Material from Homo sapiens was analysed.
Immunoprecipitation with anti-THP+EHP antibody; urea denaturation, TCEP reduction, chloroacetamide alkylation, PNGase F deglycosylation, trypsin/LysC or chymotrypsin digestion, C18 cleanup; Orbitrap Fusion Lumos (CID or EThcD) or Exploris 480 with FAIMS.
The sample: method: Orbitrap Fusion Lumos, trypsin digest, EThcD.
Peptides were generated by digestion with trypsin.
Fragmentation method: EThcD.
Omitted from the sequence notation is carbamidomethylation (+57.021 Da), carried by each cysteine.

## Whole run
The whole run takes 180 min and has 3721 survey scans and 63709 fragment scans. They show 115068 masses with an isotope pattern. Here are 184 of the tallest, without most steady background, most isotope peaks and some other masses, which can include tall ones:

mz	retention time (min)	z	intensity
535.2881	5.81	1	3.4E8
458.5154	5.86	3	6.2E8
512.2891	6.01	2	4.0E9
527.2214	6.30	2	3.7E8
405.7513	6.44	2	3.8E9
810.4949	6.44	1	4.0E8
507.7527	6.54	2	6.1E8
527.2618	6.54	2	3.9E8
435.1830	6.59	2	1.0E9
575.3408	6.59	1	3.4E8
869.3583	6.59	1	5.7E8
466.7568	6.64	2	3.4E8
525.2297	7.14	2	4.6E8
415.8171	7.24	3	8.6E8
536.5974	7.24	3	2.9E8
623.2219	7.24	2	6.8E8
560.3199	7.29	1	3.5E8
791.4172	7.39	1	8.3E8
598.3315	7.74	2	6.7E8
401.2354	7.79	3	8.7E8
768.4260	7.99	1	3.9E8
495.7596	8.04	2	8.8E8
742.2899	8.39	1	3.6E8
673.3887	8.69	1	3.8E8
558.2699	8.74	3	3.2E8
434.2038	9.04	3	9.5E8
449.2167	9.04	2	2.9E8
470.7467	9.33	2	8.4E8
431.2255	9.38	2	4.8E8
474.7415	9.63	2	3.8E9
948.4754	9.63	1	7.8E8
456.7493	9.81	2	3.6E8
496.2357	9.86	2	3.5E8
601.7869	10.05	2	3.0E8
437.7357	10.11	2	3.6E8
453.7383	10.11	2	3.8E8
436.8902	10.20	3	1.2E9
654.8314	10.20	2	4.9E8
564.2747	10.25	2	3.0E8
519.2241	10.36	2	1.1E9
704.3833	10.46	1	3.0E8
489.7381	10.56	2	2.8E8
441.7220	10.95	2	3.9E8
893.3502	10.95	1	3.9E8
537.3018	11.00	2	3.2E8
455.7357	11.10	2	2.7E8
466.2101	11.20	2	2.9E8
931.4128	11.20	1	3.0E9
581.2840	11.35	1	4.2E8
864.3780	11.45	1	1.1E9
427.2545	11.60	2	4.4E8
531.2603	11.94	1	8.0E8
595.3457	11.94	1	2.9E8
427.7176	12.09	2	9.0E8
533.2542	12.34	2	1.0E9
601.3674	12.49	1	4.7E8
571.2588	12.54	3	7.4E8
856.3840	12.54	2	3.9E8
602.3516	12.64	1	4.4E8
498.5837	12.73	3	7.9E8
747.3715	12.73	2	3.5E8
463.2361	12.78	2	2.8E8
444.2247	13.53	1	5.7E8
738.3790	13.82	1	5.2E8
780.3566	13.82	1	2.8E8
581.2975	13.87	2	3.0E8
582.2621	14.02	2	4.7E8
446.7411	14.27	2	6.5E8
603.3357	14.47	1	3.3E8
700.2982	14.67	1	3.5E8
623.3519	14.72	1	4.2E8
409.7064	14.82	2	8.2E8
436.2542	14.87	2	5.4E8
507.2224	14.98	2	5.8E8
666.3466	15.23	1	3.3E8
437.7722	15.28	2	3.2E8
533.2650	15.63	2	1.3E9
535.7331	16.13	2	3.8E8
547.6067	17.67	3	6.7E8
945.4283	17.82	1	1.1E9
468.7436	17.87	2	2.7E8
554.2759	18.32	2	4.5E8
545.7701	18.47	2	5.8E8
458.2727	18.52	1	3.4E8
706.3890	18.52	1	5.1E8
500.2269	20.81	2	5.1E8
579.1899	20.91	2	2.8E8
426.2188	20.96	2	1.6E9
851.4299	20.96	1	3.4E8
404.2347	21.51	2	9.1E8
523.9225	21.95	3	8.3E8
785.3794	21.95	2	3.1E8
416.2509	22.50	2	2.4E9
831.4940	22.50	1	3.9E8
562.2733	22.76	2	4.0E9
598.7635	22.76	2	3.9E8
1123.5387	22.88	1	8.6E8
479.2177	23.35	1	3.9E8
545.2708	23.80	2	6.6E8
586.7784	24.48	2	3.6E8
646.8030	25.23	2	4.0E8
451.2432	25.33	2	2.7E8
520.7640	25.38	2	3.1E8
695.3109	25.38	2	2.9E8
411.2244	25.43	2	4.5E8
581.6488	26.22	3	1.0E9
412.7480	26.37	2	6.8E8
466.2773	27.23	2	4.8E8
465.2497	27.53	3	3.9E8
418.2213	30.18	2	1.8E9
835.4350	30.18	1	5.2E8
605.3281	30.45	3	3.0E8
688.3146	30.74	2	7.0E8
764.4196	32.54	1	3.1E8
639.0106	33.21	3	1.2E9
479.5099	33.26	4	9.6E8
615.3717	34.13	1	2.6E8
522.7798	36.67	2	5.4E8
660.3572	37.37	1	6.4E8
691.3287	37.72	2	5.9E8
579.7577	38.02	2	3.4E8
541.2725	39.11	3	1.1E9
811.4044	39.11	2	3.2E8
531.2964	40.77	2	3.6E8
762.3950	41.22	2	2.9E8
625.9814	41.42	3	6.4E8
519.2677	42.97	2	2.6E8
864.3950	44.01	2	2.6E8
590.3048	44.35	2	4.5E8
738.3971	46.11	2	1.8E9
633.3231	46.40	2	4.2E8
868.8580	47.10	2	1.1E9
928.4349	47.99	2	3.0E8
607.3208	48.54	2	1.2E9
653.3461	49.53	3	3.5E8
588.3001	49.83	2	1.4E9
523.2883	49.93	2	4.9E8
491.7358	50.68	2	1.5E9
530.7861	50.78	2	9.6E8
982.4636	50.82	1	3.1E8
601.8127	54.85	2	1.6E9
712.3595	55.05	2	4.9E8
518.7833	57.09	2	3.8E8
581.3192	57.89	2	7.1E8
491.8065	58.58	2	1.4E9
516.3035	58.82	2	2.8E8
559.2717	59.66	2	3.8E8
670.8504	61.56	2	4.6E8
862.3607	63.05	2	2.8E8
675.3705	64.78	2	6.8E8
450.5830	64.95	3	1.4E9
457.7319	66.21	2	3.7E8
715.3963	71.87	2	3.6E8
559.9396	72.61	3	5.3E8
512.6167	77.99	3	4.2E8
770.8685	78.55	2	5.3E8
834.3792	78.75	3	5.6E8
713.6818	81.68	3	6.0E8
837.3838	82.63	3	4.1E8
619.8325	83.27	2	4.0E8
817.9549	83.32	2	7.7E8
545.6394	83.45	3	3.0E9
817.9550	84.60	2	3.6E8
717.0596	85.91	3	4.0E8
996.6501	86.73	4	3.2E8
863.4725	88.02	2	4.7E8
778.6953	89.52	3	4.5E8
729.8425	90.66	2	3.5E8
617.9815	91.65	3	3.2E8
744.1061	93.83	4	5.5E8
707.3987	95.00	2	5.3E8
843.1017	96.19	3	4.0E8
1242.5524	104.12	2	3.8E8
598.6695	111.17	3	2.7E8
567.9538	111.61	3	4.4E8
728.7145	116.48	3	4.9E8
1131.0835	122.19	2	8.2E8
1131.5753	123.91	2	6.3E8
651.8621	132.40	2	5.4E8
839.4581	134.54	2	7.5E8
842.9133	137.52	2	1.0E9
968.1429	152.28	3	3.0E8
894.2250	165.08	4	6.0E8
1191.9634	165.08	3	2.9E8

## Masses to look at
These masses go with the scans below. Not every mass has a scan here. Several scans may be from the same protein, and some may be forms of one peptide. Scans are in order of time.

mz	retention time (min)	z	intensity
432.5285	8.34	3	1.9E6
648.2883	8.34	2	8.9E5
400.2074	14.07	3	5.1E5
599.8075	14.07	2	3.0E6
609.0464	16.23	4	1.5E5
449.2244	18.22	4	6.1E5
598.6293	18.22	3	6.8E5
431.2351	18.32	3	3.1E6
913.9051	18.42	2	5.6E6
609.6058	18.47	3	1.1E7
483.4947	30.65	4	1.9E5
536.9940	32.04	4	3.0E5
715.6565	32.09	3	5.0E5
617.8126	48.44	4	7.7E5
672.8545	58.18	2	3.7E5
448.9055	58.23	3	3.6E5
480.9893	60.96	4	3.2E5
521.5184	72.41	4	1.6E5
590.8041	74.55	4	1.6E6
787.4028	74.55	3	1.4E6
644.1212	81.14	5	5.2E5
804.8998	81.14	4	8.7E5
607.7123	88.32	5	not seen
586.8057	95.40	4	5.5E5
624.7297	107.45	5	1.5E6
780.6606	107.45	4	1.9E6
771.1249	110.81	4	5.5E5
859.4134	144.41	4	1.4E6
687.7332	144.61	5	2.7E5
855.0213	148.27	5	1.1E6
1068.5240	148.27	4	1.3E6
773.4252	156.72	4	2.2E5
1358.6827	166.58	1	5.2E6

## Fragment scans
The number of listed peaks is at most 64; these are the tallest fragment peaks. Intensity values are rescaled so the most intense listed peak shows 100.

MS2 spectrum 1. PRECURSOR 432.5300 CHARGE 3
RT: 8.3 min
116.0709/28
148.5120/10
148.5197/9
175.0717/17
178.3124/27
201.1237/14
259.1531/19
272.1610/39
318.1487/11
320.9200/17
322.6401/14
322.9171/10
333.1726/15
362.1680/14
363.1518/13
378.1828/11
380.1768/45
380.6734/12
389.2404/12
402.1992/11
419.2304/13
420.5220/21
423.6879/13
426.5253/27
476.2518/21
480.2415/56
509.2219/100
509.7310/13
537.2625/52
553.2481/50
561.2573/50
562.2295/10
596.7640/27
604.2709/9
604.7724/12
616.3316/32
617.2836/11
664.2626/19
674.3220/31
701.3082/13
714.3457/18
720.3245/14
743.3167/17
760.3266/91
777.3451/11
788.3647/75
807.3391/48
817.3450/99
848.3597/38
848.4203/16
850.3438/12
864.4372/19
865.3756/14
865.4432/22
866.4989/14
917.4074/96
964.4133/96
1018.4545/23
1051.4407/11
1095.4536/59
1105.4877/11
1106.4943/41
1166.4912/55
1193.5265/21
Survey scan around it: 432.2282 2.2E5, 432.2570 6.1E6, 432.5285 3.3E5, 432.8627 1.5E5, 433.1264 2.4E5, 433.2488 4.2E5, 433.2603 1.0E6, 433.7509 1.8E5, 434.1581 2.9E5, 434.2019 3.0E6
Ion assignments: 175.0717 b2, 201.1237 y2-NH3, 333.1726 z3, 363.1518 b4, 380.1768 c4, 426.5253 prec-H2O 3+, 480.2415 z4, 509.2219 c5, 509.7310 z9 2+, 537.2625 z5, 553.2481 z10 2+, 561.2573 y10 2+, 596.7640 z11 2+, 604.7724 y11 2+, 674.3220 z6, 760.3266 c7, 788.3647 z7, 817.3450 c8, 917.4074 z8, 964.4133 c9, 1018.4545 z9, 1095.4536 c10, 1105.4877 z10, 1106.4943 z10+H, 1166.4912 c11, 1193.5265 z11+H
Peptide call: SSSTENHGFMAK
How sure: confident
Source protein: Cubilin (CUBN, O60494)

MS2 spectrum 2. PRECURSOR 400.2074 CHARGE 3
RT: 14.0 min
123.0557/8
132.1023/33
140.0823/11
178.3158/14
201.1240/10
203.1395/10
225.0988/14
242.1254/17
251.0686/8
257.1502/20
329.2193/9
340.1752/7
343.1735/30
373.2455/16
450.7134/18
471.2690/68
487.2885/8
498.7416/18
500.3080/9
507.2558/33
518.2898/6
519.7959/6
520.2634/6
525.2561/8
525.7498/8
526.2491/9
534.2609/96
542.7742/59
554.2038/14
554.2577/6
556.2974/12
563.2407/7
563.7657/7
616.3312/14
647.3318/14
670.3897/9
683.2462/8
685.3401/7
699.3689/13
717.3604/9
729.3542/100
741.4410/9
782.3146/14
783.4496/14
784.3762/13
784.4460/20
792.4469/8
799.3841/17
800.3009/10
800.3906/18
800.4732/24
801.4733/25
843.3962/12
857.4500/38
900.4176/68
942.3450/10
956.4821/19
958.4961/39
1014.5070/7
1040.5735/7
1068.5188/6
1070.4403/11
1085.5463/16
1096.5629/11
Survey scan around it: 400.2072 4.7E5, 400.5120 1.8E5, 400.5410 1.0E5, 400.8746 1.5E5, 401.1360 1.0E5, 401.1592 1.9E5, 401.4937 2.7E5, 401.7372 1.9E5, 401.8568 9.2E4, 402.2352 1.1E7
Ion assignments: 132.1023 y1, 203.1395 y2, 225.0988 b2, 242.1254 c2, 343.1735 c3, 373.2455 y4, 450.7134 c8 2+, 471.2690 c4, 487.2885 y5, 498.7416 b9 2+, 507.2558 c9 2+, 525.2561 b10-H2O 2+, 525.7498 b10-NH3 2+, 526.2491 b10-NH3 2+ isotope, 534.2609 b10 2+, 542.7742 c10 2+, 556.2974 y10 2+, 616.3312 y6, 729.3542 c6, 843.3962 c7, 857.4500 z8, 900.4176 c8, 958.4961 z9, 1096.5629 z10+H
Peptide call: SHTKEENGLAL
How sure: confident
Source protein: Urokinase-type plasminogen activator (PLAU, P00749)

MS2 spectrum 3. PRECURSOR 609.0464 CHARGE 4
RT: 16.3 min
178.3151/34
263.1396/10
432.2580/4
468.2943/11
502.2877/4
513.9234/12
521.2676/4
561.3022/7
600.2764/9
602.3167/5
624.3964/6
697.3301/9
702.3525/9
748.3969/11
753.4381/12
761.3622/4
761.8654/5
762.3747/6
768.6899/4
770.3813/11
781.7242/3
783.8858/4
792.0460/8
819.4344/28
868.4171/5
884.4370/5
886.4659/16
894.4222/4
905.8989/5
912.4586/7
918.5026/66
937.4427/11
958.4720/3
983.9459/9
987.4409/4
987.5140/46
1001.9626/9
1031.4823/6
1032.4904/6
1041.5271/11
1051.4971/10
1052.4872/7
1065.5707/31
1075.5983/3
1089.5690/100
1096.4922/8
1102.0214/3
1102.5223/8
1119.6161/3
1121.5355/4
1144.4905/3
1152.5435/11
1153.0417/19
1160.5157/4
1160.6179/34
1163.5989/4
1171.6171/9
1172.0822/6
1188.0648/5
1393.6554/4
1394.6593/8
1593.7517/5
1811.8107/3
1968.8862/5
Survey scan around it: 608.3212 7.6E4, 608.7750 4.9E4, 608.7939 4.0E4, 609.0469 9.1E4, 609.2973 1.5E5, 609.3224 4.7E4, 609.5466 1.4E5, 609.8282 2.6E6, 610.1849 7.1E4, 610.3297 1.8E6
Ion assignments: 432.2580 z4, 468.2943 c4, 521.2676 c8 2+, 561.3022 z5, 624.3964 c5, 697.3301 z12 2+, 702.3525 c11 2+, 753.4381 c6, 761.3622 z13 2+, 761.8654 z13 2+ isotope, 783.8858 c12 2+, 868.4171 z8, 884.4370 y8, 905.8989 z15 2+, 912.4586 c7-H, 937.4427 c15 2+, 983.9459 z16 2+, 1001.9626 c16 2+, 1031.4823 z9, 1032.4904 z9+H, 1041.5271 c8, 1051.4971 c17 2+, 1052.4872 z17 2+, 1102.0214 c18 2+, 1102.5223 c18 2+ isotope, 1393.6554 z12, 1394.6593 z12+H, 1968.8862 b16-NH3
Peptide call: LISHRECQQPHYYGSEVTTK
How sure: confident
Source protein: Urokinase-type plasminogen activator (PLAU, P00749)

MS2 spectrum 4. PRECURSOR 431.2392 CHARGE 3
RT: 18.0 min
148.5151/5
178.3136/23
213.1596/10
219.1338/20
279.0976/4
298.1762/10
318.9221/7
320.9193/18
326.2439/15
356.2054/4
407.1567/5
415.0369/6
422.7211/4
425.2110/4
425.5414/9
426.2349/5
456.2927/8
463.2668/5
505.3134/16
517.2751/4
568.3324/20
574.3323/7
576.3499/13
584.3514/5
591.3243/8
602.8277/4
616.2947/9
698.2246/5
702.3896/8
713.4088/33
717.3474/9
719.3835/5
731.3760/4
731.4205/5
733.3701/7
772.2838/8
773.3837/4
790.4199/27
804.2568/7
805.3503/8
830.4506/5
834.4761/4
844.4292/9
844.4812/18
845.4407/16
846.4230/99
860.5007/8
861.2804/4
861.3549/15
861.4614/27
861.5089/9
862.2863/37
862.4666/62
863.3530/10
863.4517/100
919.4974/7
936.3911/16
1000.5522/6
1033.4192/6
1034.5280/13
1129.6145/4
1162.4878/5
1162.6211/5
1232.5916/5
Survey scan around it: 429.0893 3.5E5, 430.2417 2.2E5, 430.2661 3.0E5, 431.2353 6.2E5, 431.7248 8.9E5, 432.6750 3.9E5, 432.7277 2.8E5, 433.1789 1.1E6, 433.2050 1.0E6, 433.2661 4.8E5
Ion assignments: 463.2668 c4, 574.3323 z5, 591.3243 c5, 702.3896 z6, 719.3835 c6, 830.4506 z7, 919.4974 c8, 1000.5522 z9, 1034.5280 c9, 1129.6145 z10+H, 1162.6211 c10
Peptide call: FQGLQQTVDKK
How sure: fairly confident
Source protein: Cubilin (CUBN, O60494)

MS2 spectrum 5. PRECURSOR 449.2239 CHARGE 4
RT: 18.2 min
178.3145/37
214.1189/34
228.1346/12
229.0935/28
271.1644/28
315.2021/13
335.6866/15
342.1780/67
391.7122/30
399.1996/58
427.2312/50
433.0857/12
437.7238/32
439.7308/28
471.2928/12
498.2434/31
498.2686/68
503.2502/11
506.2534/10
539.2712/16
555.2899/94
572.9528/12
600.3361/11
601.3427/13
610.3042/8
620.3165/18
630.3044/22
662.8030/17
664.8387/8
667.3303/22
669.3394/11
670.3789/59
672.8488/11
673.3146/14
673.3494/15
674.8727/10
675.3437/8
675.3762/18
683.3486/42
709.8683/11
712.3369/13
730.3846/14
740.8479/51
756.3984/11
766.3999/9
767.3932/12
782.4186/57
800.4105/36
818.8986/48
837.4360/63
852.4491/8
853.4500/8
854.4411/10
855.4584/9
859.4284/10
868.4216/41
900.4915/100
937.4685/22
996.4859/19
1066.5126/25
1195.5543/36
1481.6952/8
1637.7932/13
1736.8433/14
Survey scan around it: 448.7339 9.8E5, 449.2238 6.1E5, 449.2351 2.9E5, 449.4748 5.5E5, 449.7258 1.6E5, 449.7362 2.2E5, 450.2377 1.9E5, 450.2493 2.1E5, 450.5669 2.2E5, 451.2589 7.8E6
Ion assignments: 315.2021 z2, 437.7238 y7 2+, 471.2928 z4, 498.2434 z8 2+, 506.2534 y8 2+, 600.3361 z5, 601.3427 z5+H, 630.3044 c6, 662.8030 c12 2+, 709.8683 z13 2+, 712.3369 c13 2+, 730.3846 z6+H, 740.8479 c14 2+, 800.4105 c8, 818.8986 c15 2+, 859.4284 z7+H, 937.4685 c9, 996.4859 z8+H, 1066.5126 c10, 1195.5543 c11
Peptide call: MNNGPVLGHEEEVGRR
How sure: confident
Source protein: Type 2 lactosamine alpha-2,3-sialyltransferase (ST3GAL6, Q9Y274)

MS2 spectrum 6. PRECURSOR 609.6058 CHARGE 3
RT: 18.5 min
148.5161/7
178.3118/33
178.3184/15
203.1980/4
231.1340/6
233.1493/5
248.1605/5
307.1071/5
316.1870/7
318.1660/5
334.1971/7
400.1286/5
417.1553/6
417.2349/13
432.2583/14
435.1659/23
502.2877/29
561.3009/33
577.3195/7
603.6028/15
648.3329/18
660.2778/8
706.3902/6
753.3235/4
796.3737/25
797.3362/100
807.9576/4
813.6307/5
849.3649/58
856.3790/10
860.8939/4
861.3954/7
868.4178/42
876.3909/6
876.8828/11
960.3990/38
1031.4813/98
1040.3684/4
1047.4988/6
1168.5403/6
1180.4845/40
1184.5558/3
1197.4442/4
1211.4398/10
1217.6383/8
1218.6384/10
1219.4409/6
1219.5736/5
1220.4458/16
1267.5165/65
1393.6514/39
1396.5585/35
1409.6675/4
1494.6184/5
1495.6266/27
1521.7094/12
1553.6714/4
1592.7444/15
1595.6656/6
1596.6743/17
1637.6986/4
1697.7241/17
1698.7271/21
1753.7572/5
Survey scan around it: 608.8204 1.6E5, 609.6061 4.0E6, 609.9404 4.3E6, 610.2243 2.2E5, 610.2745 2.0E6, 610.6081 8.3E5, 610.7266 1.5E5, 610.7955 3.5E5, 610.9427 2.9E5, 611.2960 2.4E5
Compared with scan 3, the neutral mass is about 606.36 Da lighter. The peaks in common include that scan's z4, z5, z8, z9 and z12. Shifted by that mass: scan 3's c8 to 435.1659 (c3 here).
Ion assignments: 231.1340 y2-NH3, 233.1493 z2+H, 248.1605 y2, 307.1071 c2, 334.1971 z3+H, 400.1286 b3-H2O, 417.1553 internal-CQQ, 432.2583 z4, 435.1659 c3, 561.3009 z5, 577.3195 y5, 603.6028 prec-H2O 3+, 648.3329 z6, 660.2778 c5, 797.3362 c6, 849.3649 c14 2+, 868.4178 z8, 960.3990 c7, 1031.4813 z9, 1047.4988 y9, 1168.5403 z10, 1180.4845 c9, 1184.5558 y10, 1267.5165 c10, 1393.6514 z12, 1396.5585 c11, 1409.6675 y12, 1494.6184 c12-H, 1495.6266 c12, 1521.7094 z13, 1595.6656 c13-H, 1596.6743 c13, 1697.7241 c14, 1698.7271 c14 isotope
Peptide call: ECQQPHYYGSEVTTK
How sure: confident
Source protein: Urokinase-type plasminogen activator (PLAU, P00749)

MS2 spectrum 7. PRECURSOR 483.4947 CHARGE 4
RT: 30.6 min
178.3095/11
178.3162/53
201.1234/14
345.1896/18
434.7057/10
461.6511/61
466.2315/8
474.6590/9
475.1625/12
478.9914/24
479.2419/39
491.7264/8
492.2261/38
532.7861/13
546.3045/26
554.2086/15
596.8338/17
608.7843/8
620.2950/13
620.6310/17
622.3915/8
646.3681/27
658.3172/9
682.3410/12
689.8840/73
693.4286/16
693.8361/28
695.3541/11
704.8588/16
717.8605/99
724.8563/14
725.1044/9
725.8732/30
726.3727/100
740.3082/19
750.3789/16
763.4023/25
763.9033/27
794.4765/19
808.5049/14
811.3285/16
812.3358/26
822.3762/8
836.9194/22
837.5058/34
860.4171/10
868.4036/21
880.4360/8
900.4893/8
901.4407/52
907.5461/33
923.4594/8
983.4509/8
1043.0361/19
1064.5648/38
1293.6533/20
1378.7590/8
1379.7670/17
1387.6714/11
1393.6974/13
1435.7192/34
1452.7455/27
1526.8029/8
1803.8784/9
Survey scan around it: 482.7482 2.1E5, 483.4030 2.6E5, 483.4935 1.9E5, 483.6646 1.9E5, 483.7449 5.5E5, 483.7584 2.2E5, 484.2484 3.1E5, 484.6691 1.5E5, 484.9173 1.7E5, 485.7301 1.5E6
Ion assignments: 434.7057 z7 2+, 478.9914 prec-H2O 4+, 479.2419 prec-NH3 4+, 491.7264 z8 2+, 532.7861 c10 2+, 546.3045 c5, 554.2086 z4, 596.8338 c11 2+, 608.7843 z10 2+, 646.3681 c12 2+, 658.3172 z11 2+, 689.8840 c13 2+, 693.8361 z12 2+, 740.3082 z6, 750.3789 z13 2+, 763.4023 c14 2+, 763.9033 c14 2+ isotope, 836.9194 c15 2+, 868.4036 z7, 901.4407 c16 2+, 983.4509 z8+H, 1064.5648 c10, 1378.7590 c13, 1387.6714 z12+H
Peptide call: AGTWLAVHPNKVSM[Oxidation]M[Oxidation]EK
How sure: confident
Source protein: Sushi domain-containing protein 2 (SUSD2, Q9UGT4)

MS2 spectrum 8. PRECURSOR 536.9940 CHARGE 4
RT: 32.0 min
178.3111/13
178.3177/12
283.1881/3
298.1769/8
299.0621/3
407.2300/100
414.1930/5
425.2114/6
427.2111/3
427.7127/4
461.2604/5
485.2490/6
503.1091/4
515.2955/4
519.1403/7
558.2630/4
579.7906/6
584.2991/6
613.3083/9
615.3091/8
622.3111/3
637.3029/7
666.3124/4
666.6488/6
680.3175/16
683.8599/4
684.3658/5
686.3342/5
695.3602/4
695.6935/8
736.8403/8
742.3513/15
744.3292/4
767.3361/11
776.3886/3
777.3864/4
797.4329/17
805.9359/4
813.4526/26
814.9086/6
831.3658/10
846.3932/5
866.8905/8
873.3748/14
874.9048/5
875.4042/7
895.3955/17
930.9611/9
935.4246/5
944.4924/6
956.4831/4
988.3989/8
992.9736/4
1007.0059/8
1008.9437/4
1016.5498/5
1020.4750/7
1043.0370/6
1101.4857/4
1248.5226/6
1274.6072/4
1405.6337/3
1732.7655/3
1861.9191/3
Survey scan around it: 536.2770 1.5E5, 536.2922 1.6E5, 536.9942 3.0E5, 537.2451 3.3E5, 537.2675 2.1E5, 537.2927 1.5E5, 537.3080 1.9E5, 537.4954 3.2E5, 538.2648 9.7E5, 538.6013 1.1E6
Ion assignments: 414.1930 c3, 485.2490 z5, 579.7906 z10 2+, 584.2991 c5, 613.3083 z6, 637.3029 z11 2+, 742.3513 z7, 744.3292 c6, 767.3361 c12 2+, 831.3658 c13 2+, 846.3932 y14 2+, 866.8905 c14 2+, 873.3748 c7, 874.9048 y15 2+, 875.4042 y15 2+ isotope, 895.3955 c15 2+, 935.4246 z16 2+, 988.3989 c8, 992.9736 y17 2+, 1101.4857 c9, 1248.5226 c10, 1274.6072 z11+H, 1732.7655 c14
Peptide call: CVHGICEDLM[Oxidation]REQAGEPK
How sure: confident
Source protein: Cubilin (CUBN, O60494)

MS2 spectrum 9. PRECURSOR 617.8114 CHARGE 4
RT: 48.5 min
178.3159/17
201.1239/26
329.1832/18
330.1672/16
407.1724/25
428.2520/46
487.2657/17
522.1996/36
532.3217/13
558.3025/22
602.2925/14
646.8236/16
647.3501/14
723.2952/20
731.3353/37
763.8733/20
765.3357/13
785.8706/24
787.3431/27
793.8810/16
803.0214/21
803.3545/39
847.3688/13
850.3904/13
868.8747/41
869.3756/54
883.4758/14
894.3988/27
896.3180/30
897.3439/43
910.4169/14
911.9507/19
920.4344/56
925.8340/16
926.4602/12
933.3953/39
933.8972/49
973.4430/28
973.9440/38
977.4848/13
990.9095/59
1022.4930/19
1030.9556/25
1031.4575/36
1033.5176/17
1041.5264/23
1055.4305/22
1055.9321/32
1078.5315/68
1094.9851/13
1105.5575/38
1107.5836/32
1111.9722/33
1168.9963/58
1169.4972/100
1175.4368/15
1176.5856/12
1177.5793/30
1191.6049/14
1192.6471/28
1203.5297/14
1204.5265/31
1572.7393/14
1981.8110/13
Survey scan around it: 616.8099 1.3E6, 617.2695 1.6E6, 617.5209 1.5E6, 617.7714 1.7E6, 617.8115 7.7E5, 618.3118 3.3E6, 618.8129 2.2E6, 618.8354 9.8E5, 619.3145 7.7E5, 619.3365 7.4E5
Ion assignments: 532.3217 c5, 647.3501 c6, 793.8810 z15 2+, 883.4758 c8, 911.9507 z17 2+, 1041.5264 c20 2+, 1105.5575 c21 2+
Peptide call: TRVTGDHVDLTTCPLAAGAQQEK
How sure: fairly confident
Source protein: Cystatin-M (CST6, Q15828)

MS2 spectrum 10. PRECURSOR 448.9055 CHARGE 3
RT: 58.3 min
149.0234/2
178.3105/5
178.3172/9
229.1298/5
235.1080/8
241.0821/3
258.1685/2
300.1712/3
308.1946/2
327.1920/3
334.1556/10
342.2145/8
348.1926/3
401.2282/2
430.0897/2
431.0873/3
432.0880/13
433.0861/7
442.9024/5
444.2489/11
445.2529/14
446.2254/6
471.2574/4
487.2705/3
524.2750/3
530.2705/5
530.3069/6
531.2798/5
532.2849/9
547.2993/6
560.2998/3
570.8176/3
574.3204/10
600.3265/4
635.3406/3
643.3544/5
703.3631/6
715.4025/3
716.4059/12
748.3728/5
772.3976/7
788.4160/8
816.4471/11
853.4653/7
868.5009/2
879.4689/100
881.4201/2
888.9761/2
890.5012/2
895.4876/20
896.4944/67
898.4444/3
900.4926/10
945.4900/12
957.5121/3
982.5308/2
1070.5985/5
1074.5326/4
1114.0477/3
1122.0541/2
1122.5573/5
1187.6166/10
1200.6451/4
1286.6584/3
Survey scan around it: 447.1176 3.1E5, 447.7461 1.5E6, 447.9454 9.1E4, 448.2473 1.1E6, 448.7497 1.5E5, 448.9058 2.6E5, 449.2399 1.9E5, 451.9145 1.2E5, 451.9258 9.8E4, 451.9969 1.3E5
Ion assignments: 241.0821 b2-H2O, 401.2282 z3, 442.9024 prec-H2O 3+, 446.2254 c4, 487.2705 y8 2+, 530.2705 z4, 531.2798 z4+H, 574.3204 c5, 600.3265 z10 2+, 643.3544 z5, 703.3631 c6, 772.3976 z6, 788.4160 y6, 816.4471 c7, 900.4926 z7, 945.4900 c8, 957.5121 z8, 1070.5985 z9, 1074.5326 c9, 1187.6166 c10, 1200.6451 z10+H
Peptide call: EEIGKELEELR
How sure: confident
Source protein: Apolipoprotein A-IV (APOA4, P06727)

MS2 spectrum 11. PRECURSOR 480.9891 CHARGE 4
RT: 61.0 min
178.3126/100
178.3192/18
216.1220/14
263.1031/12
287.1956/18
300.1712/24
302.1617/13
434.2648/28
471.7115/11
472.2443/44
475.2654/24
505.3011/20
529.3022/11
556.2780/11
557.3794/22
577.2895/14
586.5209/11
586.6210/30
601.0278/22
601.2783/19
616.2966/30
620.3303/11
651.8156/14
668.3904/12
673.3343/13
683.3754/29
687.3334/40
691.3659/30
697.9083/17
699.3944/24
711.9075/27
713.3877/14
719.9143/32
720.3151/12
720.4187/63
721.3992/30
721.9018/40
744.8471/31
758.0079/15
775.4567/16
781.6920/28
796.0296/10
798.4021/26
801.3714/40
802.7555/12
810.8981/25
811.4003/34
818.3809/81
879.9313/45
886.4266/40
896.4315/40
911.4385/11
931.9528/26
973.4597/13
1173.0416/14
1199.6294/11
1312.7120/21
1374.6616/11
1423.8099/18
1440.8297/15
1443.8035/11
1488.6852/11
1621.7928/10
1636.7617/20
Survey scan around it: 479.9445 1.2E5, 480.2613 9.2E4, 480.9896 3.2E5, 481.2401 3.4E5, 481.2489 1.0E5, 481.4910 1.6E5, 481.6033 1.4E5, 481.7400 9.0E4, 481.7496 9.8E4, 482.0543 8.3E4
Ion assignments: 287.1956 z2, 302.1617 c2, 434.2648 z3, 556.2780 z9 2+, 577.2895 c4, 586.6210 z14 3+, 616.2966 c9 2+, 620.3303 z5, 651.8156 c10 2+, 673.3343 z11 2+, 687.3334 c11 2+, 691.3659 z6, 744.8471 c12 2+, 810.8981 z13 2+, 811.4003 c6, 818.3809 c13 2+, 896.4315 c14 2+, 1488.6852 c12, 1621.7928 z13+H
Peptide call: FHQFHPFLCAADFRK
How sure: confident
Source protein: Type 2 lactosamine alpha-2,3-sialyltransferase (ST3GAL6, Q9Y274)

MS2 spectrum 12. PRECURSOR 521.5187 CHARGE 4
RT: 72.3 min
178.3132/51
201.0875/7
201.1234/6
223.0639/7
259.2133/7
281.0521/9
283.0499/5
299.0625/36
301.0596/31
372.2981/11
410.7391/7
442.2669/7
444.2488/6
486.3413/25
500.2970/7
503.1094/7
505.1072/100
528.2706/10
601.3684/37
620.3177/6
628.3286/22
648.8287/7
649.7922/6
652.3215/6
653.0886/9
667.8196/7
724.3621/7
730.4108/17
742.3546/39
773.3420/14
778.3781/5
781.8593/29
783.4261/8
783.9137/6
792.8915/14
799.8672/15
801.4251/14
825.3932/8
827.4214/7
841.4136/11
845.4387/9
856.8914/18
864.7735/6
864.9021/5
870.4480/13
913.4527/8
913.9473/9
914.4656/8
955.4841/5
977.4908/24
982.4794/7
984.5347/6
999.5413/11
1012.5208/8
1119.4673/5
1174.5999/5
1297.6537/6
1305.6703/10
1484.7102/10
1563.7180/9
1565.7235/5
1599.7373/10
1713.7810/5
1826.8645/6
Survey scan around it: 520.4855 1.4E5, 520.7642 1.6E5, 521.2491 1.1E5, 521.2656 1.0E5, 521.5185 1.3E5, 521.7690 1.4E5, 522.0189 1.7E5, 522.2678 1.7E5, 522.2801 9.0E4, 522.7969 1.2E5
Ion assignments: 259.2133 c2, 372.2981 c3, 486.3413 c4, 500.2970 z4, 528.2706 y8 2+, 601.3684 c5, 620.3177 z10 2+, 628.3286 y10 2+, 667.8196 c11 2+, 724.3621 c12 2+, 730.4108 c6, 742.3546 z12 2+, 792.8915 c13 2+, 799.8672 z13 2+, 845.4387 c7, 856.8914 z14 2+, 864.9021 y14 2+, 977.4908 c16 2+, 1174.5999 c10, 1484.7102 z12+H, 1599.7373 z13+H, 1713.7810 z14+H, 1826.8645 z15+H
Peptide call: IKLNDEDLSECLHQIQK
How sure: confident
Source protein: Cubilin (CUBN, O60494)

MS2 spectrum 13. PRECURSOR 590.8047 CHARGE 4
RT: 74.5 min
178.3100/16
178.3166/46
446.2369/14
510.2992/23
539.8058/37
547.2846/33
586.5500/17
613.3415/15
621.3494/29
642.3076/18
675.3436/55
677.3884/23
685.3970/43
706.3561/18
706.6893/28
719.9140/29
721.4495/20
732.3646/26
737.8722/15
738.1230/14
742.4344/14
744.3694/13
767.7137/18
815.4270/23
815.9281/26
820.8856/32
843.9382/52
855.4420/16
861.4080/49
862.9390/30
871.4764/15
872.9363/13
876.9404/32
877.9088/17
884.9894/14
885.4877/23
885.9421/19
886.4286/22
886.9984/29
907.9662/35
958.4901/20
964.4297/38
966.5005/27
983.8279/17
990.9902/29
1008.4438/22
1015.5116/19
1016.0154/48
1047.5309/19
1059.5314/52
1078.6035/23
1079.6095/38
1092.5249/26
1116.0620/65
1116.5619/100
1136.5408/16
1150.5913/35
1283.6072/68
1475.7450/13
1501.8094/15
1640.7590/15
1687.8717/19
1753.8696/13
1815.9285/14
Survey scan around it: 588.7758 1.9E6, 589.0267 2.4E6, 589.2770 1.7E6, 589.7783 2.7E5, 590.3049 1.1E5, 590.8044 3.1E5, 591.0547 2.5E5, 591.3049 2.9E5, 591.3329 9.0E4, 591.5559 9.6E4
Ion assignments: 446.2369 c4, 539.8058 z9 2+, 547.2846 c5, 586.5500 prec-NH3 4+, 613.3415 z10 2+, 621.3494 y10 2+, 642.3076 c11 2+, 675.3436 c6, 677.3884 z11 2+, 685.3970 y11 2+, 706.3561 z18 3+, 706.6893 z18 3+ isotope, 721.4495 z6, 732.3646 c7, 815.4270 z13 2+, 815.9281 z13 2+ isotope, 820.8856 c14 2+, 843.9382 z14 2+, 861.4080 c8, 877.9088 c15 2+, 907.9662 z15 2+, 958.4901 z16 2+, 966.5005 y16 2+, 990.9902 c17 2+, 1008.4438 c9, 1015.5116 z17 2+, 1047.5309 c18 2+, 1078.6035 z9, 1079.6095 z9+H, 1116.0620 c19 2+, 1116.5619 c19 2+ isotope, 1136.5408 c10, 1283.6072 c11, 1501.8094 z12+H, 1640.7590 c14, 1687.8717 z14+H, 1815.9285 z15+H
Peptide call: LNSNTQGEM[Oxidation]KFEVENLILHK
How sure: confident
Source protein: Urokinase-type plasminogen activator (PLAU, P00749)

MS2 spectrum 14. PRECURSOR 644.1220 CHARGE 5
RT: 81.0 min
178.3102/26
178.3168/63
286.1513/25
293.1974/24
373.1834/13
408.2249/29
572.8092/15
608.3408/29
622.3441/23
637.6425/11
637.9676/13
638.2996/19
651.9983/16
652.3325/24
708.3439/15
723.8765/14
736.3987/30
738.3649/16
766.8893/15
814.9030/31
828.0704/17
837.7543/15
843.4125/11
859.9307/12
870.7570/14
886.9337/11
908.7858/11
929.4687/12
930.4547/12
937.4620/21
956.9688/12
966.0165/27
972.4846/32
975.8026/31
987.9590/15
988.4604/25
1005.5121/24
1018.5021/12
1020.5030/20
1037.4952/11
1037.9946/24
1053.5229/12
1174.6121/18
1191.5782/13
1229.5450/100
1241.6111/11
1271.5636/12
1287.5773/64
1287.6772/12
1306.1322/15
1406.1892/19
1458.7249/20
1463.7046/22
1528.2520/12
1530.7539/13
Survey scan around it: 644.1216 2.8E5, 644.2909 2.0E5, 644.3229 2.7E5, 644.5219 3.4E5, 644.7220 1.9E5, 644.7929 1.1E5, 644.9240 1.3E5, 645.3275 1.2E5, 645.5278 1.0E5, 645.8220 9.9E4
Ion assignments: 293.1974 c2, 373.1834 b3-H2O, 408.2249 c3, 572.8092 c10 2+, 608.3408 c5, 622.3441 c11 2+, 651.9983 c18 3+, 652.3325 c18 3+ isotope, 708.3439 z6, 736.3987 c6, 738.3649 c20 3+, 766.8893 c14 2+, 814.9030 z14 2+, 828.0704 z23 3+, 843.4125 z15 2+, 870.7570 z24 3+, 886.9337 z16 2+, 929.4687 c25 3+, 930.4547 z17 2+, 937.4620 z26 3+, 972.4846 c26 3+, 975.8026 z27 3+, 987.9590 z18 2+, 988.4604 z18 2+ isotope, 1005.5121 z9, 1018.5021 z28 3+, 1020.5030 c28 3+, 1037.4952 z19 2+, 1037.9946 z19 2+ isotope, 1241.6111 z23 2+
Peptide call: FKDSIQTLGHVDSSGQVHCVSPLLYESGR
How sure: confident
Source protein: Sushi domain-containing protein 2 (SUSD2, Q9UGT4)

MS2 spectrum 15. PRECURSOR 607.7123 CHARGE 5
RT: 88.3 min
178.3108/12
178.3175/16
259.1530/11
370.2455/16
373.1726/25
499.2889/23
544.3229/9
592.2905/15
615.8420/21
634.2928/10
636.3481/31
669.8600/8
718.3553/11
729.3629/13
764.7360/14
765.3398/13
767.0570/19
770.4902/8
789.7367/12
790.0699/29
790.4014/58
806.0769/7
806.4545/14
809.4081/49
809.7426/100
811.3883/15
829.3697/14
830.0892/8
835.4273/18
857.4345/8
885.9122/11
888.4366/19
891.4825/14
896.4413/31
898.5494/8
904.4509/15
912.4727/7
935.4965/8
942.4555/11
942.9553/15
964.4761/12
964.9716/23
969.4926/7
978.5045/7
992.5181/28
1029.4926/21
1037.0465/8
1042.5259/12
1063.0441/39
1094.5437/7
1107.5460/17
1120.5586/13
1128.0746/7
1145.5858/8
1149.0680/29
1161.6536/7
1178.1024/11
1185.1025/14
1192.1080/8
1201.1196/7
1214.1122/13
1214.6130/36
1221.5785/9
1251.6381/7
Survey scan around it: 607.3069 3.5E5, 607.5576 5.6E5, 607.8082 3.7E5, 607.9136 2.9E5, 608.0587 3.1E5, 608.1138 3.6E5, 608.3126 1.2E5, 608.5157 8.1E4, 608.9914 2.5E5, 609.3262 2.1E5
Ion assignments: 669.8600 y11 2+, 806.0769 z20 3+, 829.3697 b8-NH3, 857.4345 c15 2+, 964.4761 c9, 969.4926 b17 2+, 1042.5259 c18 2+, 1178.1024 c21 2+, 1221.5785 c11, 1251.6381 c22 2+
Peptide call: SLAPYAQDTQEKLNHQLEGLTFQM[Oxidation]KK
How sure: fairly confident
Source protein: Apolipoprotein A-IV (APOA4, P06727)

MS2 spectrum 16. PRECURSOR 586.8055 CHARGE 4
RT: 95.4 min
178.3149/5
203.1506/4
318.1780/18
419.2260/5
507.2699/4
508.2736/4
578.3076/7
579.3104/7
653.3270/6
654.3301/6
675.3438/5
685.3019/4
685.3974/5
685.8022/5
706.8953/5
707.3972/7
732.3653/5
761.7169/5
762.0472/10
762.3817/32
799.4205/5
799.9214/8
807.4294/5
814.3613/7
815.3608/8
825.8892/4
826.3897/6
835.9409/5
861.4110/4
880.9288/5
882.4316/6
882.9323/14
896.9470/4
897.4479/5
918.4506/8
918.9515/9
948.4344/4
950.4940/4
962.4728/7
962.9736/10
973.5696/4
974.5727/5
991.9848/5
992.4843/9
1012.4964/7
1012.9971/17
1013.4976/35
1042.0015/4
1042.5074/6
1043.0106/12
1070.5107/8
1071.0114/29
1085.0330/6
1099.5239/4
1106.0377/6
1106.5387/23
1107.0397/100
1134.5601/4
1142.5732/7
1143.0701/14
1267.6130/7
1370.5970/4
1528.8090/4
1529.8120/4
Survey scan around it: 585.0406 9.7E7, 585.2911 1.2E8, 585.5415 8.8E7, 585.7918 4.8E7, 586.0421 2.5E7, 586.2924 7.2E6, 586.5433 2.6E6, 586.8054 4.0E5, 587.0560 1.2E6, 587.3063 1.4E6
Against scan 13, this peptide measures about 16.00 Da lighter. Shared peaks include that scan's c6, c7, c8 and y11 2+. Shifted by that mass, divided by the ion's charge: that scan's c11 to 1267.6130, z13 2+ to 807.4294, z14 2+ to 835.9409, z16 2+ to 950.4940.
Ion assignments: 675.3438 c6, 685.3974 y11 2+, 732.3653 c7, 807.4294 z13 2+, 835.9409 z14 2+, 861.4110 c8, 950.4940 z16 2+, 1267.6130 c11
Peptide call: LNSNTQGEMKFEVENLILHK
How sure: fairly confident
Source protein: Urokinase-type plasminogen activator (PLAU, P00749)

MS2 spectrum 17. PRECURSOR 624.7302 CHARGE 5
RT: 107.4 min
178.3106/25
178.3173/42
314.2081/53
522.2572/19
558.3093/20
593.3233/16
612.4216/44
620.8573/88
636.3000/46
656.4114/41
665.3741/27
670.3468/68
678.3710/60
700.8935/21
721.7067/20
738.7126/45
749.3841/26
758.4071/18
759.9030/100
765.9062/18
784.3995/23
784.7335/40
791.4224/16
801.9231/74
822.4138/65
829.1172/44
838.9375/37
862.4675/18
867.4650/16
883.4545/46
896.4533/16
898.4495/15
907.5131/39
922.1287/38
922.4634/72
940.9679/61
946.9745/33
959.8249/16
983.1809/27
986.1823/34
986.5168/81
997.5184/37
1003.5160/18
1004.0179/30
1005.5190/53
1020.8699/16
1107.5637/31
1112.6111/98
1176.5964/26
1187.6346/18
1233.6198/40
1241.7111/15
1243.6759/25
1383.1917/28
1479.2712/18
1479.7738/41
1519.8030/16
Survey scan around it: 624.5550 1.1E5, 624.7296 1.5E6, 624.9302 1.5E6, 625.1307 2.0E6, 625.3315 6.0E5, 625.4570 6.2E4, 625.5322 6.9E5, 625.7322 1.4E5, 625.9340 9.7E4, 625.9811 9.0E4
Ion assignments: 522.2572 c4, 558.3093 z10 2+, 620.8573 c10 2+, 636.3000 c5, 656.4114 z6, 665.3741 z12 2+, 670.3468 z18 3+, 678.3710 c11 2+, 738.7126 c19 3+, 749.3841 c6, 758.4071 z14 2+, 759.9030 c12 2+, 784.3995 c20 3+, 784.7335 c20 3+ isotope, 791.4224 z21 3+, 801.9231 z15 2+, 822.4138 c21 3+, 829.1172 z22 3+, 838.9375 c14 2+, 862.4675 c7, 883.4545 z16 2+, 896.4533 c15 2+, 898.4495 c23 3+, 907.5131 z8, 922.1287 c24 3+, 922.4634 c24 3+ isotope, 940.9679 z17 2+, 946.9745 c16 2+, 959.8249 c25 3+, 986.1823 z26 3+, 986.5168 z26 3+ isotope, 997.5184 c26 3+, 1003.5160 c17 2+, 1004.0179 y18-H2O 2+, 1107.5637 c19 2+, 1112.6111 c9
Peptide call: FEVENLILHKDYSADTLAHHNDIALLK
How sure: confident
Source protein: Urokinase-type plasminogen activator (PLAU, P00749)

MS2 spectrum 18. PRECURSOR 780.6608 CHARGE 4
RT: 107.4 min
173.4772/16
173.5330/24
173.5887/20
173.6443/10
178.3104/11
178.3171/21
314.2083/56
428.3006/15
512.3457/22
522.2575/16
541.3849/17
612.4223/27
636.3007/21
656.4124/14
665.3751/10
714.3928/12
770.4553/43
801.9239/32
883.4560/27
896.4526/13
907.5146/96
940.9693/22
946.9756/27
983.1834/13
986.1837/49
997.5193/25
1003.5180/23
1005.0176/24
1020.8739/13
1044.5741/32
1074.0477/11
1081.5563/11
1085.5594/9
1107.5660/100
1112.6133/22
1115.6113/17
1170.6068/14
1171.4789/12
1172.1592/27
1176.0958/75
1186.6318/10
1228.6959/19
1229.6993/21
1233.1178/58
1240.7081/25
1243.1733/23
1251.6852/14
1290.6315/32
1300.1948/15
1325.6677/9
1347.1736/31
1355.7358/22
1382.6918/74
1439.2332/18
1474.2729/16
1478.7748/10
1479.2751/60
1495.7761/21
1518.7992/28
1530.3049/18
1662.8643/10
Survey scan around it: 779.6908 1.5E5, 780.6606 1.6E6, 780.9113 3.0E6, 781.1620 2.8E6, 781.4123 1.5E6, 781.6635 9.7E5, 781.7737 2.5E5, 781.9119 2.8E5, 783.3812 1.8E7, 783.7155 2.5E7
The same neutral mass as scan 17, in a different charge state and at about the same time. The peaks in common include that scan's c26 3+, z6, z8, z12 2+, z15 2+, z16 2+, z17 2+ and z26 3+.
Ion assignments: 428.3006 z4, 522.2575 c4, 541.3849 z5, 636.3007 c5, 656.4124 z6, 665.3751 z12 2+, 770.4553 z7, 801.9239 z15 2+, 883.4560 z16 2+, 896.4526 c15 2+, 907.5146 z8, 940.9693 z17 2+, 946.9756 c16 2+, 986.1837 z26 3+, 997.5193 c26 3+, 1003.5180 c17 2+, 1005.0176 z18 2+, 1044.5741 z9, 1081.5563 y19 2+, 1107.5660 c19 2+, 1112.6133 c9, 1115.6113 z10, 1176.0958 c20 2+, 1186.6318 z21 2+, 1228.6959 z11, 1229.6993 z11+H, 1233.1178 c21 2+, 1240.7081 c10, 1243.1733 z22 2+, 1290.6315 c22 2+, 1300.1948 z23 2+, 1347.1736 c23 2+, 1355.7358 c11, 1382.6918 c24 2+, 1439.2332 c25 2+, 1478.7748 z26 2+, 1495.7761 c26 2+, 1518.7992 c12
Peptide call: FEVENLILHKDYSADTLAHHNDIALLK
How sure: confident
Source protein: Urokinase-type plasminogen activator (PLAU, P00749)

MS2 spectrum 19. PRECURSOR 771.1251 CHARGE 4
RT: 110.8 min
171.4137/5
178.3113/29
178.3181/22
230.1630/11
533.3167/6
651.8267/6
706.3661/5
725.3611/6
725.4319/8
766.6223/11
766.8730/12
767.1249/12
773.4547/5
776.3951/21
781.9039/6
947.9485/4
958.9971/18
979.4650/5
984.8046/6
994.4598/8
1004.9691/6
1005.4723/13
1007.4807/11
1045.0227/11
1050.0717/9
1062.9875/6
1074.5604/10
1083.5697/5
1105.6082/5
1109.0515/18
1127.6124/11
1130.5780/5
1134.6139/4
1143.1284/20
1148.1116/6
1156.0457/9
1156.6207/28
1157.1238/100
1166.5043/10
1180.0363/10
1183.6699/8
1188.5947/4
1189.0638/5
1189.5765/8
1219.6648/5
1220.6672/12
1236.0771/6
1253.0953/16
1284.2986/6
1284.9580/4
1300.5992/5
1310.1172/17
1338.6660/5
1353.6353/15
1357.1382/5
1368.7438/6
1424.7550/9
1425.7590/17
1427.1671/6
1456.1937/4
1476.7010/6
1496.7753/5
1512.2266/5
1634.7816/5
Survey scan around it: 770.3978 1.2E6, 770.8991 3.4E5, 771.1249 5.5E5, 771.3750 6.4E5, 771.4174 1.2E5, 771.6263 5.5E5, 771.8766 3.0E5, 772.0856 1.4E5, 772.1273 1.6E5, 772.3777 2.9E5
Ion assignments: 230.1630 z2, 651.8267 c11 2+, 706.3661 z6, 725.3611 c12 2+, 725.4319 c6, 766.6223 prec-H2O 4+, 766.8730 prec-NH3 4+, 767.1249 prec-NH3 4+ isotope, 781.9039 c13 2+, 947.9485 z17 2+, 958.9971 c17 2+, 984.8046 c26 3+, 994.4598 z8, 1004.9691 z18 2+, 1005.4723 z18 2+ isotope, 1045.0227 c19 2+, 1074.5604 c9, 1109.0515 c20 2+, 1166.5043 z10, 1188.5947 c10, 1189.0638 c21 2+, 1236.0771 z22 2+, 1253.0953 c22 2+, 1300.5992 z23 2+, 1310.1172 c23 2+, 1353.6353 c24 2+, 1357.1382 z24 2+, 1427.1671 c25 2+, 1476.7010 c26 2+, 1634.7816 z15+H
Peptide call: SKHLEISFDNNFLIPSGDGQCQNSFVK
How sure: confident
Source protein: Cubilin (CUBN, O60494)

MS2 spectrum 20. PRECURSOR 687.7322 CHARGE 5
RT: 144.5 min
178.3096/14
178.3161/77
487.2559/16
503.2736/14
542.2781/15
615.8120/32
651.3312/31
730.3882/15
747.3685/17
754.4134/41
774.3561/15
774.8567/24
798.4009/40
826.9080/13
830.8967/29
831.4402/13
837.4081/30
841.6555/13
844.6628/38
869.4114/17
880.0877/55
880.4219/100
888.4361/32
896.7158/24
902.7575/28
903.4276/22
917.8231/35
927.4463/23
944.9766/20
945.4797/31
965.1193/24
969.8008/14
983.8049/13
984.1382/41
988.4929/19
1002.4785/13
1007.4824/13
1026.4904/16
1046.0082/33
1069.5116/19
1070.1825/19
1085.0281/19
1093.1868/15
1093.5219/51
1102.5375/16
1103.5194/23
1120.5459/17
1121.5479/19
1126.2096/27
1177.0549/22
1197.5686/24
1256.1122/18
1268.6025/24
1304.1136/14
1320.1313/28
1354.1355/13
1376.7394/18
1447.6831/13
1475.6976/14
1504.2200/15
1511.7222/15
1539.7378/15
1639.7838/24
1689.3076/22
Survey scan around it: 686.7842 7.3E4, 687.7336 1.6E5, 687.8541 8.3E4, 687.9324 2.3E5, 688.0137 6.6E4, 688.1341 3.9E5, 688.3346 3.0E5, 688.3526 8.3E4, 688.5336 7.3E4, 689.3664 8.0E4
Ion assignments: 487.2559 z4, 503.2736 y4, 542.2781 z9 2+, 615.8120 z10 2+, 730.3882 c6, 774.3561 z13 2+, 774.8567 z13 2+ isotope, 798.4009 z7, 830.8967 z14 2+, 831.4402 c7, 880.0877 c22 3+, 880.4219 c22 3+ isotope, 888.4361 c15 2+, 902.7575 z23 3+, 927.4463 z8, 944.9766 c16 2+, 945.4797 c8, 983.8049 c25 3+, 984.1382 c25 3+ isotope, 988.4929 c17 2+, 1002.4785 z25 3+, 1007.4824 c26 3+, 1046.0082 c18 2+, 1069.5116 c27 3+, 1093.1868 c28 3+, 1093.5219 c28 3+ isotope, 1103.5194 c19 2+, 1177.0549 c20 2+, 1197.5686 c10, 1268.6025 c11
Peptide call: DVQALWTNDHALAWHLSDDFREDPVAWAR
How sure: confident
Source protein: Sushi domain-containing protein 2 (SUSD2, Q9UGT4)

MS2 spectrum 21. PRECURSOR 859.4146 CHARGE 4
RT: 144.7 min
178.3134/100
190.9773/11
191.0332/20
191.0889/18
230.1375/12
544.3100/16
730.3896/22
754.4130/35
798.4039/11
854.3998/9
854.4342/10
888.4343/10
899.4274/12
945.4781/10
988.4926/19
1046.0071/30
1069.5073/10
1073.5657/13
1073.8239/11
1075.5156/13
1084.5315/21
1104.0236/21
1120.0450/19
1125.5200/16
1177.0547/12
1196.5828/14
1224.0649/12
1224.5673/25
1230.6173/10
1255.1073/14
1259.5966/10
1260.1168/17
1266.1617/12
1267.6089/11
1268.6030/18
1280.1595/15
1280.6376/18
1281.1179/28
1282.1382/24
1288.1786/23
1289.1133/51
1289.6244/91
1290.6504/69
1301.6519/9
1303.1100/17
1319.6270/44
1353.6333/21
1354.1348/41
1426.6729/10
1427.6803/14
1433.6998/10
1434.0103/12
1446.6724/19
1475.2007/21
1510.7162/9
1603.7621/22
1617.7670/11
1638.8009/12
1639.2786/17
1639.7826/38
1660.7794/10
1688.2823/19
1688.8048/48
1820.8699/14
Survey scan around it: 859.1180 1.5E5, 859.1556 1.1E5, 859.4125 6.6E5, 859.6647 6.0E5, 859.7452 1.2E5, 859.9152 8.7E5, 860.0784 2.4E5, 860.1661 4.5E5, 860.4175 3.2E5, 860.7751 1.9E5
Same neutral mass as scan 20, at another charge and at about the same time. Shared peaks include scan 20's c8, c11, c15 2+, c17 2+, c18 2+, c20 2+, c27 3+ and z7.
Ion assignments: 230.1375 z2, 544.3100 c5, 730.3896 c6, 798.4039 z7, 888.4343 c15 2+, 899.4274 z15 2+, 945.4781 c8, 988.4926 c17 2+, 1046.0071 c18 2+, 1069.5073 c27 3+, 1084.5315 z18 2+, 1120.0450 z19 2+, 1177.0547 c20 2+, 1196.5828 y20 2+, 1230.6173 z10, 1255.1073 c21 2+, 1268.6030 c11, 1303.1100 z22 2+, 1319.6270 c22 2+, 1353.6333 z23 2+, 1354.1348 z23 2+ isotope, 1446.6724 z24 2+, 1475.2007 c25 2+, 1510.7162 c26 2+, 1603.7621 c27 2+, 1638.8009 c14, 1639.2786 c28 2+, 1639.7826 c28 2+ isotope, 1660.7794 z14
Peptide call: DVQALWTNDHALAWHLSDDFREDPVAWAR
How sure: confident
Source protein: Sushi domain-containing protein 2 (SUSD2, Q9UGT4)

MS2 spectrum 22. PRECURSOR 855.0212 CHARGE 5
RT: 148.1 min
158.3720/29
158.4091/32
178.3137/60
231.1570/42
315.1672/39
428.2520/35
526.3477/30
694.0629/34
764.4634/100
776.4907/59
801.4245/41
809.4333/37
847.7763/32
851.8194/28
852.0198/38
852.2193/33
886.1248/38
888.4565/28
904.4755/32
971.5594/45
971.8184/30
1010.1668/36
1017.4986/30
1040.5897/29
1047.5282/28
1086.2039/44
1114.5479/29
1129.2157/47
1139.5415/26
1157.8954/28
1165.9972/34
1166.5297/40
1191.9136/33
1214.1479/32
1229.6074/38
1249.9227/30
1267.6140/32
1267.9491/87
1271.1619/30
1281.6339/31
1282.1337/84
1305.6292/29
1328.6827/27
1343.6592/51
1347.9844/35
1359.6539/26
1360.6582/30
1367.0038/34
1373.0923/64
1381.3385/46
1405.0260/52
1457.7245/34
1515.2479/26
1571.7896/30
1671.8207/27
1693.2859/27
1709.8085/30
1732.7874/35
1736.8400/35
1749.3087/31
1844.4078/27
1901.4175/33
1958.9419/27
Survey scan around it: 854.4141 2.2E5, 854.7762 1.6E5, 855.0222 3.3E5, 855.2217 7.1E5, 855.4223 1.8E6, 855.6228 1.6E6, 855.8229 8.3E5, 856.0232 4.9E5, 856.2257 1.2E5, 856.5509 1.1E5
Ion assignments: 231.1570 c2, 526.3477 c5, 764.4634 c14 2+, 776.4907 c7, 801.4245 z7, 809.4333 c21 3+, 847.7763 c22 3+, 888.4565 z8, 904.4755 y8, 971.5594 c17 2+, 971.8184 c25 3+, 1017.4986 z9, 1047.5282 c27 3+, 1157.8954 c30 3+, 1165.9972 z20 2+, 1267.6140 c33 3+, 1267.9491 c33 3+ isotope, 1271.1619 c22 2+, 1305.6292 c34 3+, 1347.9844 z35 3+, 1359.6539 z12, 1360.6582 z12+H, 1367.0038 z36 3+, 1373.0923 z23 2+, 1381.3385 c36 3+, 1732.7874 z15+H
Peptide call: RGVPVLHLIPSPFPEVWHTMDDNEENLDESTIDNLNK
How sure: fairly confident
Source protein: Glutaminyl-peptide cyclotransferase (QPCT, Q16769)

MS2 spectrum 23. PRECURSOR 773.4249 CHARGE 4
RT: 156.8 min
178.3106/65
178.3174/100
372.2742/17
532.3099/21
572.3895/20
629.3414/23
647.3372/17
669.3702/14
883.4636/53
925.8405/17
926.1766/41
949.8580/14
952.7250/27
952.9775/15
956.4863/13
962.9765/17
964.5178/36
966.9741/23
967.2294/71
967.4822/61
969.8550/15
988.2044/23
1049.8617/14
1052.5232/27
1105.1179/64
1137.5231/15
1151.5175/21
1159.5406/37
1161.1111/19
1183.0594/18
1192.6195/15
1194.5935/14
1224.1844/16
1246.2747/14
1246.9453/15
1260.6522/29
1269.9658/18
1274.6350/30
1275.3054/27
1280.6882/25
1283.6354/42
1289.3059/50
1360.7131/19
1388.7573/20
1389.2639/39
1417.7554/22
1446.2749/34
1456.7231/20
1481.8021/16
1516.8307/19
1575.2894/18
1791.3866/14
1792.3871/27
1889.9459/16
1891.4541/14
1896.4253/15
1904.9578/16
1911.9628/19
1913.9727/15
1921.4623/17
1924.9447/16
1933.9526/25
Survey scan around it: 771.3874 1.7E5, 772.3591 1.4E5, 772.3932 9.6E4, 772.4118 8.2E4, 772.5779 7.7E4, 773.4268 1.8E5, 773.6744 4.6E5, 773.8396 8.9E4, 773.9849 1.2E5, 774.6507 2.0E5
Ion assignments: 372.2742 z3, 532.3099 c5, 572.3895 z5, 647.3372 c6, 883.4636 c8, 925.8405 z25 3+, 926.1766 z25 3+ isotope, 1105.1179 z20 2+, 1260.6522 c23 2+, 1280.6882 z23 2+, 1360.7131 c25 2+
Peptide call: IADSKDHVFPVNDGFQALQGIIHSILKK
How sure: tentative
Source protein: Anthrax toxin receptor 1 (ANTXR1, Q9H6X2), if the peptide is right

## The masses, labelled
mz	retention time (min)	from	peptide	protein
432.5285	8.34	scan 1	SSSTENHGFMAK	CUBN
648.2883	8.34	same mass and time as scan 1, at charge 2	SSSTENHGFMAK	CUBN
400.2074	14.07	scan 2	SHTKEENGLAL	PLAU
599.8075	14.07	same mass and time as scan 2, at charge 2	SHTKEENGLAL	PLAU
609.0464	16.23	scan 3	LISHRECQQPHYYGSEVTTK	PLAU
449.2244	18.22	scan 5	MNNGPVLGHEEEVGRR	ST3GAL6
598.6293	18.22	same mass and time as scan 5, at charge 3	MNNGPVLGHEEEVGRR	ST3GAL6
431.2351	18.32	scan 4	FQGLQQTVDKK	CUBN
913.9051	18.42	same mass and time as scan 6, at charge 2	ECQQPHYYGSEVTTK	PLAU
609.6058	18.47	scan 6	ECQQPHYYGSEVTTK	PLAU
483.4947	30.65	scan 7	AGTWLAVHPNKVSM[Oxidation]M[Oxidation]EK	SUSD2
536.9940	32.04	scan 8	CVHGICEDLM[Oxidation]REQAGEPK	CUBN
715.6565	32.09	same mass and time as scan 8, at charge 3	CVHGICEDLM[Oxidation]REQAGEPK	CUBN
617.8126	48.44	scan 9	TRVTGDHVDLTTCPLAAGAQQEK	CST6
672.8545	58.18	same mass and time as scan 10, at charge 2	EEIGKELEELR	APOA4
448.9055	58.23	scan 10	EEIGKELEELR	APOA4
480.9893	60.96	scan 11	FHQFHPFLCAADFRK	ST3GAL6
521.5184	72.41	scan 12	IKLNDEDLSECLHQIQK	CUBN
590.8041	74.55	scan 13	LNSNTQGEM[Oxidation]KFEVENLILHK	PLAU
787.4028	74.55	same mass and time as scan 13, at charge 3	LNSNTQGEM[Oxidation]KFEVENLILHK	PLAU
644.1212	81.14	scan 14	FKDSIQTLGHVDSSGQVHCVSPLLYESGR	SUSD2
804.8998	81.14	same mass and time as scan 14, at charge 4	FKDSIQTLGHVDSSGQVHCVSPLLYESGR	SUSD2
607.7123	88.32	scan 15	SLAPYAQDTQEKLNHQLEGLTFQM[Oxidation]KK	APOA4
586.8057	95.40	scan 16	LNSNTQGEMKFEVENLILHK	PLAU
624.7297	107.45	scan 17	FEVENLILHKDYSADTLAHHNDIALLK	PLAU
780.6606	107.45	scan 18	FEVENLILHKDYSADTLAHHNDIALLK	PLAU
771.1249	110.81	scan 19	SKHLEISFDNNFLIPSGDGQCQNSFVK	CUBN
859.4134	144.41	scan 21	DVQALWTNDHALAWHLSDDFREDPVAWAR	SUSD2
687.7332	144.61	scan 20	DVQALWTNDHALAWHLSDDFREDPVAWAR	SUSD2
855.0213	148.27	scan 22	RGVPVLHLIPSPFPEVWHTMDDNEENLDESTIDNLNK	QPCT
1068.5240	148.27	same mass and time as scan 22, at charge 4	RGVPVLHLIPSPFPEVWHTMDDNEENLDESTIDNLNK	QPCT
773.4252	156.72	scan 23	IADSKDHVFPVNDGFQALQGIIHSILKK (uncertain)	ANTXR1, if the peptide is right
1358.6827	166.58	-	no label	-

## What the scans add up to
- Scans 1, 4, 8, 12 and 19: 5 peptides of Cubilin (CUBN, O60494). These scans cover residues 71-87, 124-134, 225-242, 913-924 and 2840-2866 of its 3623 residues.
- Scans 2, 3, 6, 13, 16, 17 and 18: 5 peptides of Urokinase-type plasminogen activator (PLAU, P00749). These scans cover residues 244-280, 339-358 and 421-431 of its 431 residues.
- Scans 5 and 11: 2 peptides of Type 2 lactosamine alpha-2,3-sialyltransferase (ST3GAL6, Q9Y274). These scans cover residues 57-71 and 145-160 of its 331 residues.
- Scans 7, 14, 20 and 21: 3 peptides of Sushi domain-containing protein 2 (SUSD2, Q9UGT4). These scans cover residues 97-125, 141-157 and 262-290 of its 822 residues.
- Scans 10 and 15: 2 peptides of Apolipoprotein A-IV (APOA4, P06727). These scans cover residues 100-110 and 222-247 of its 396 residues.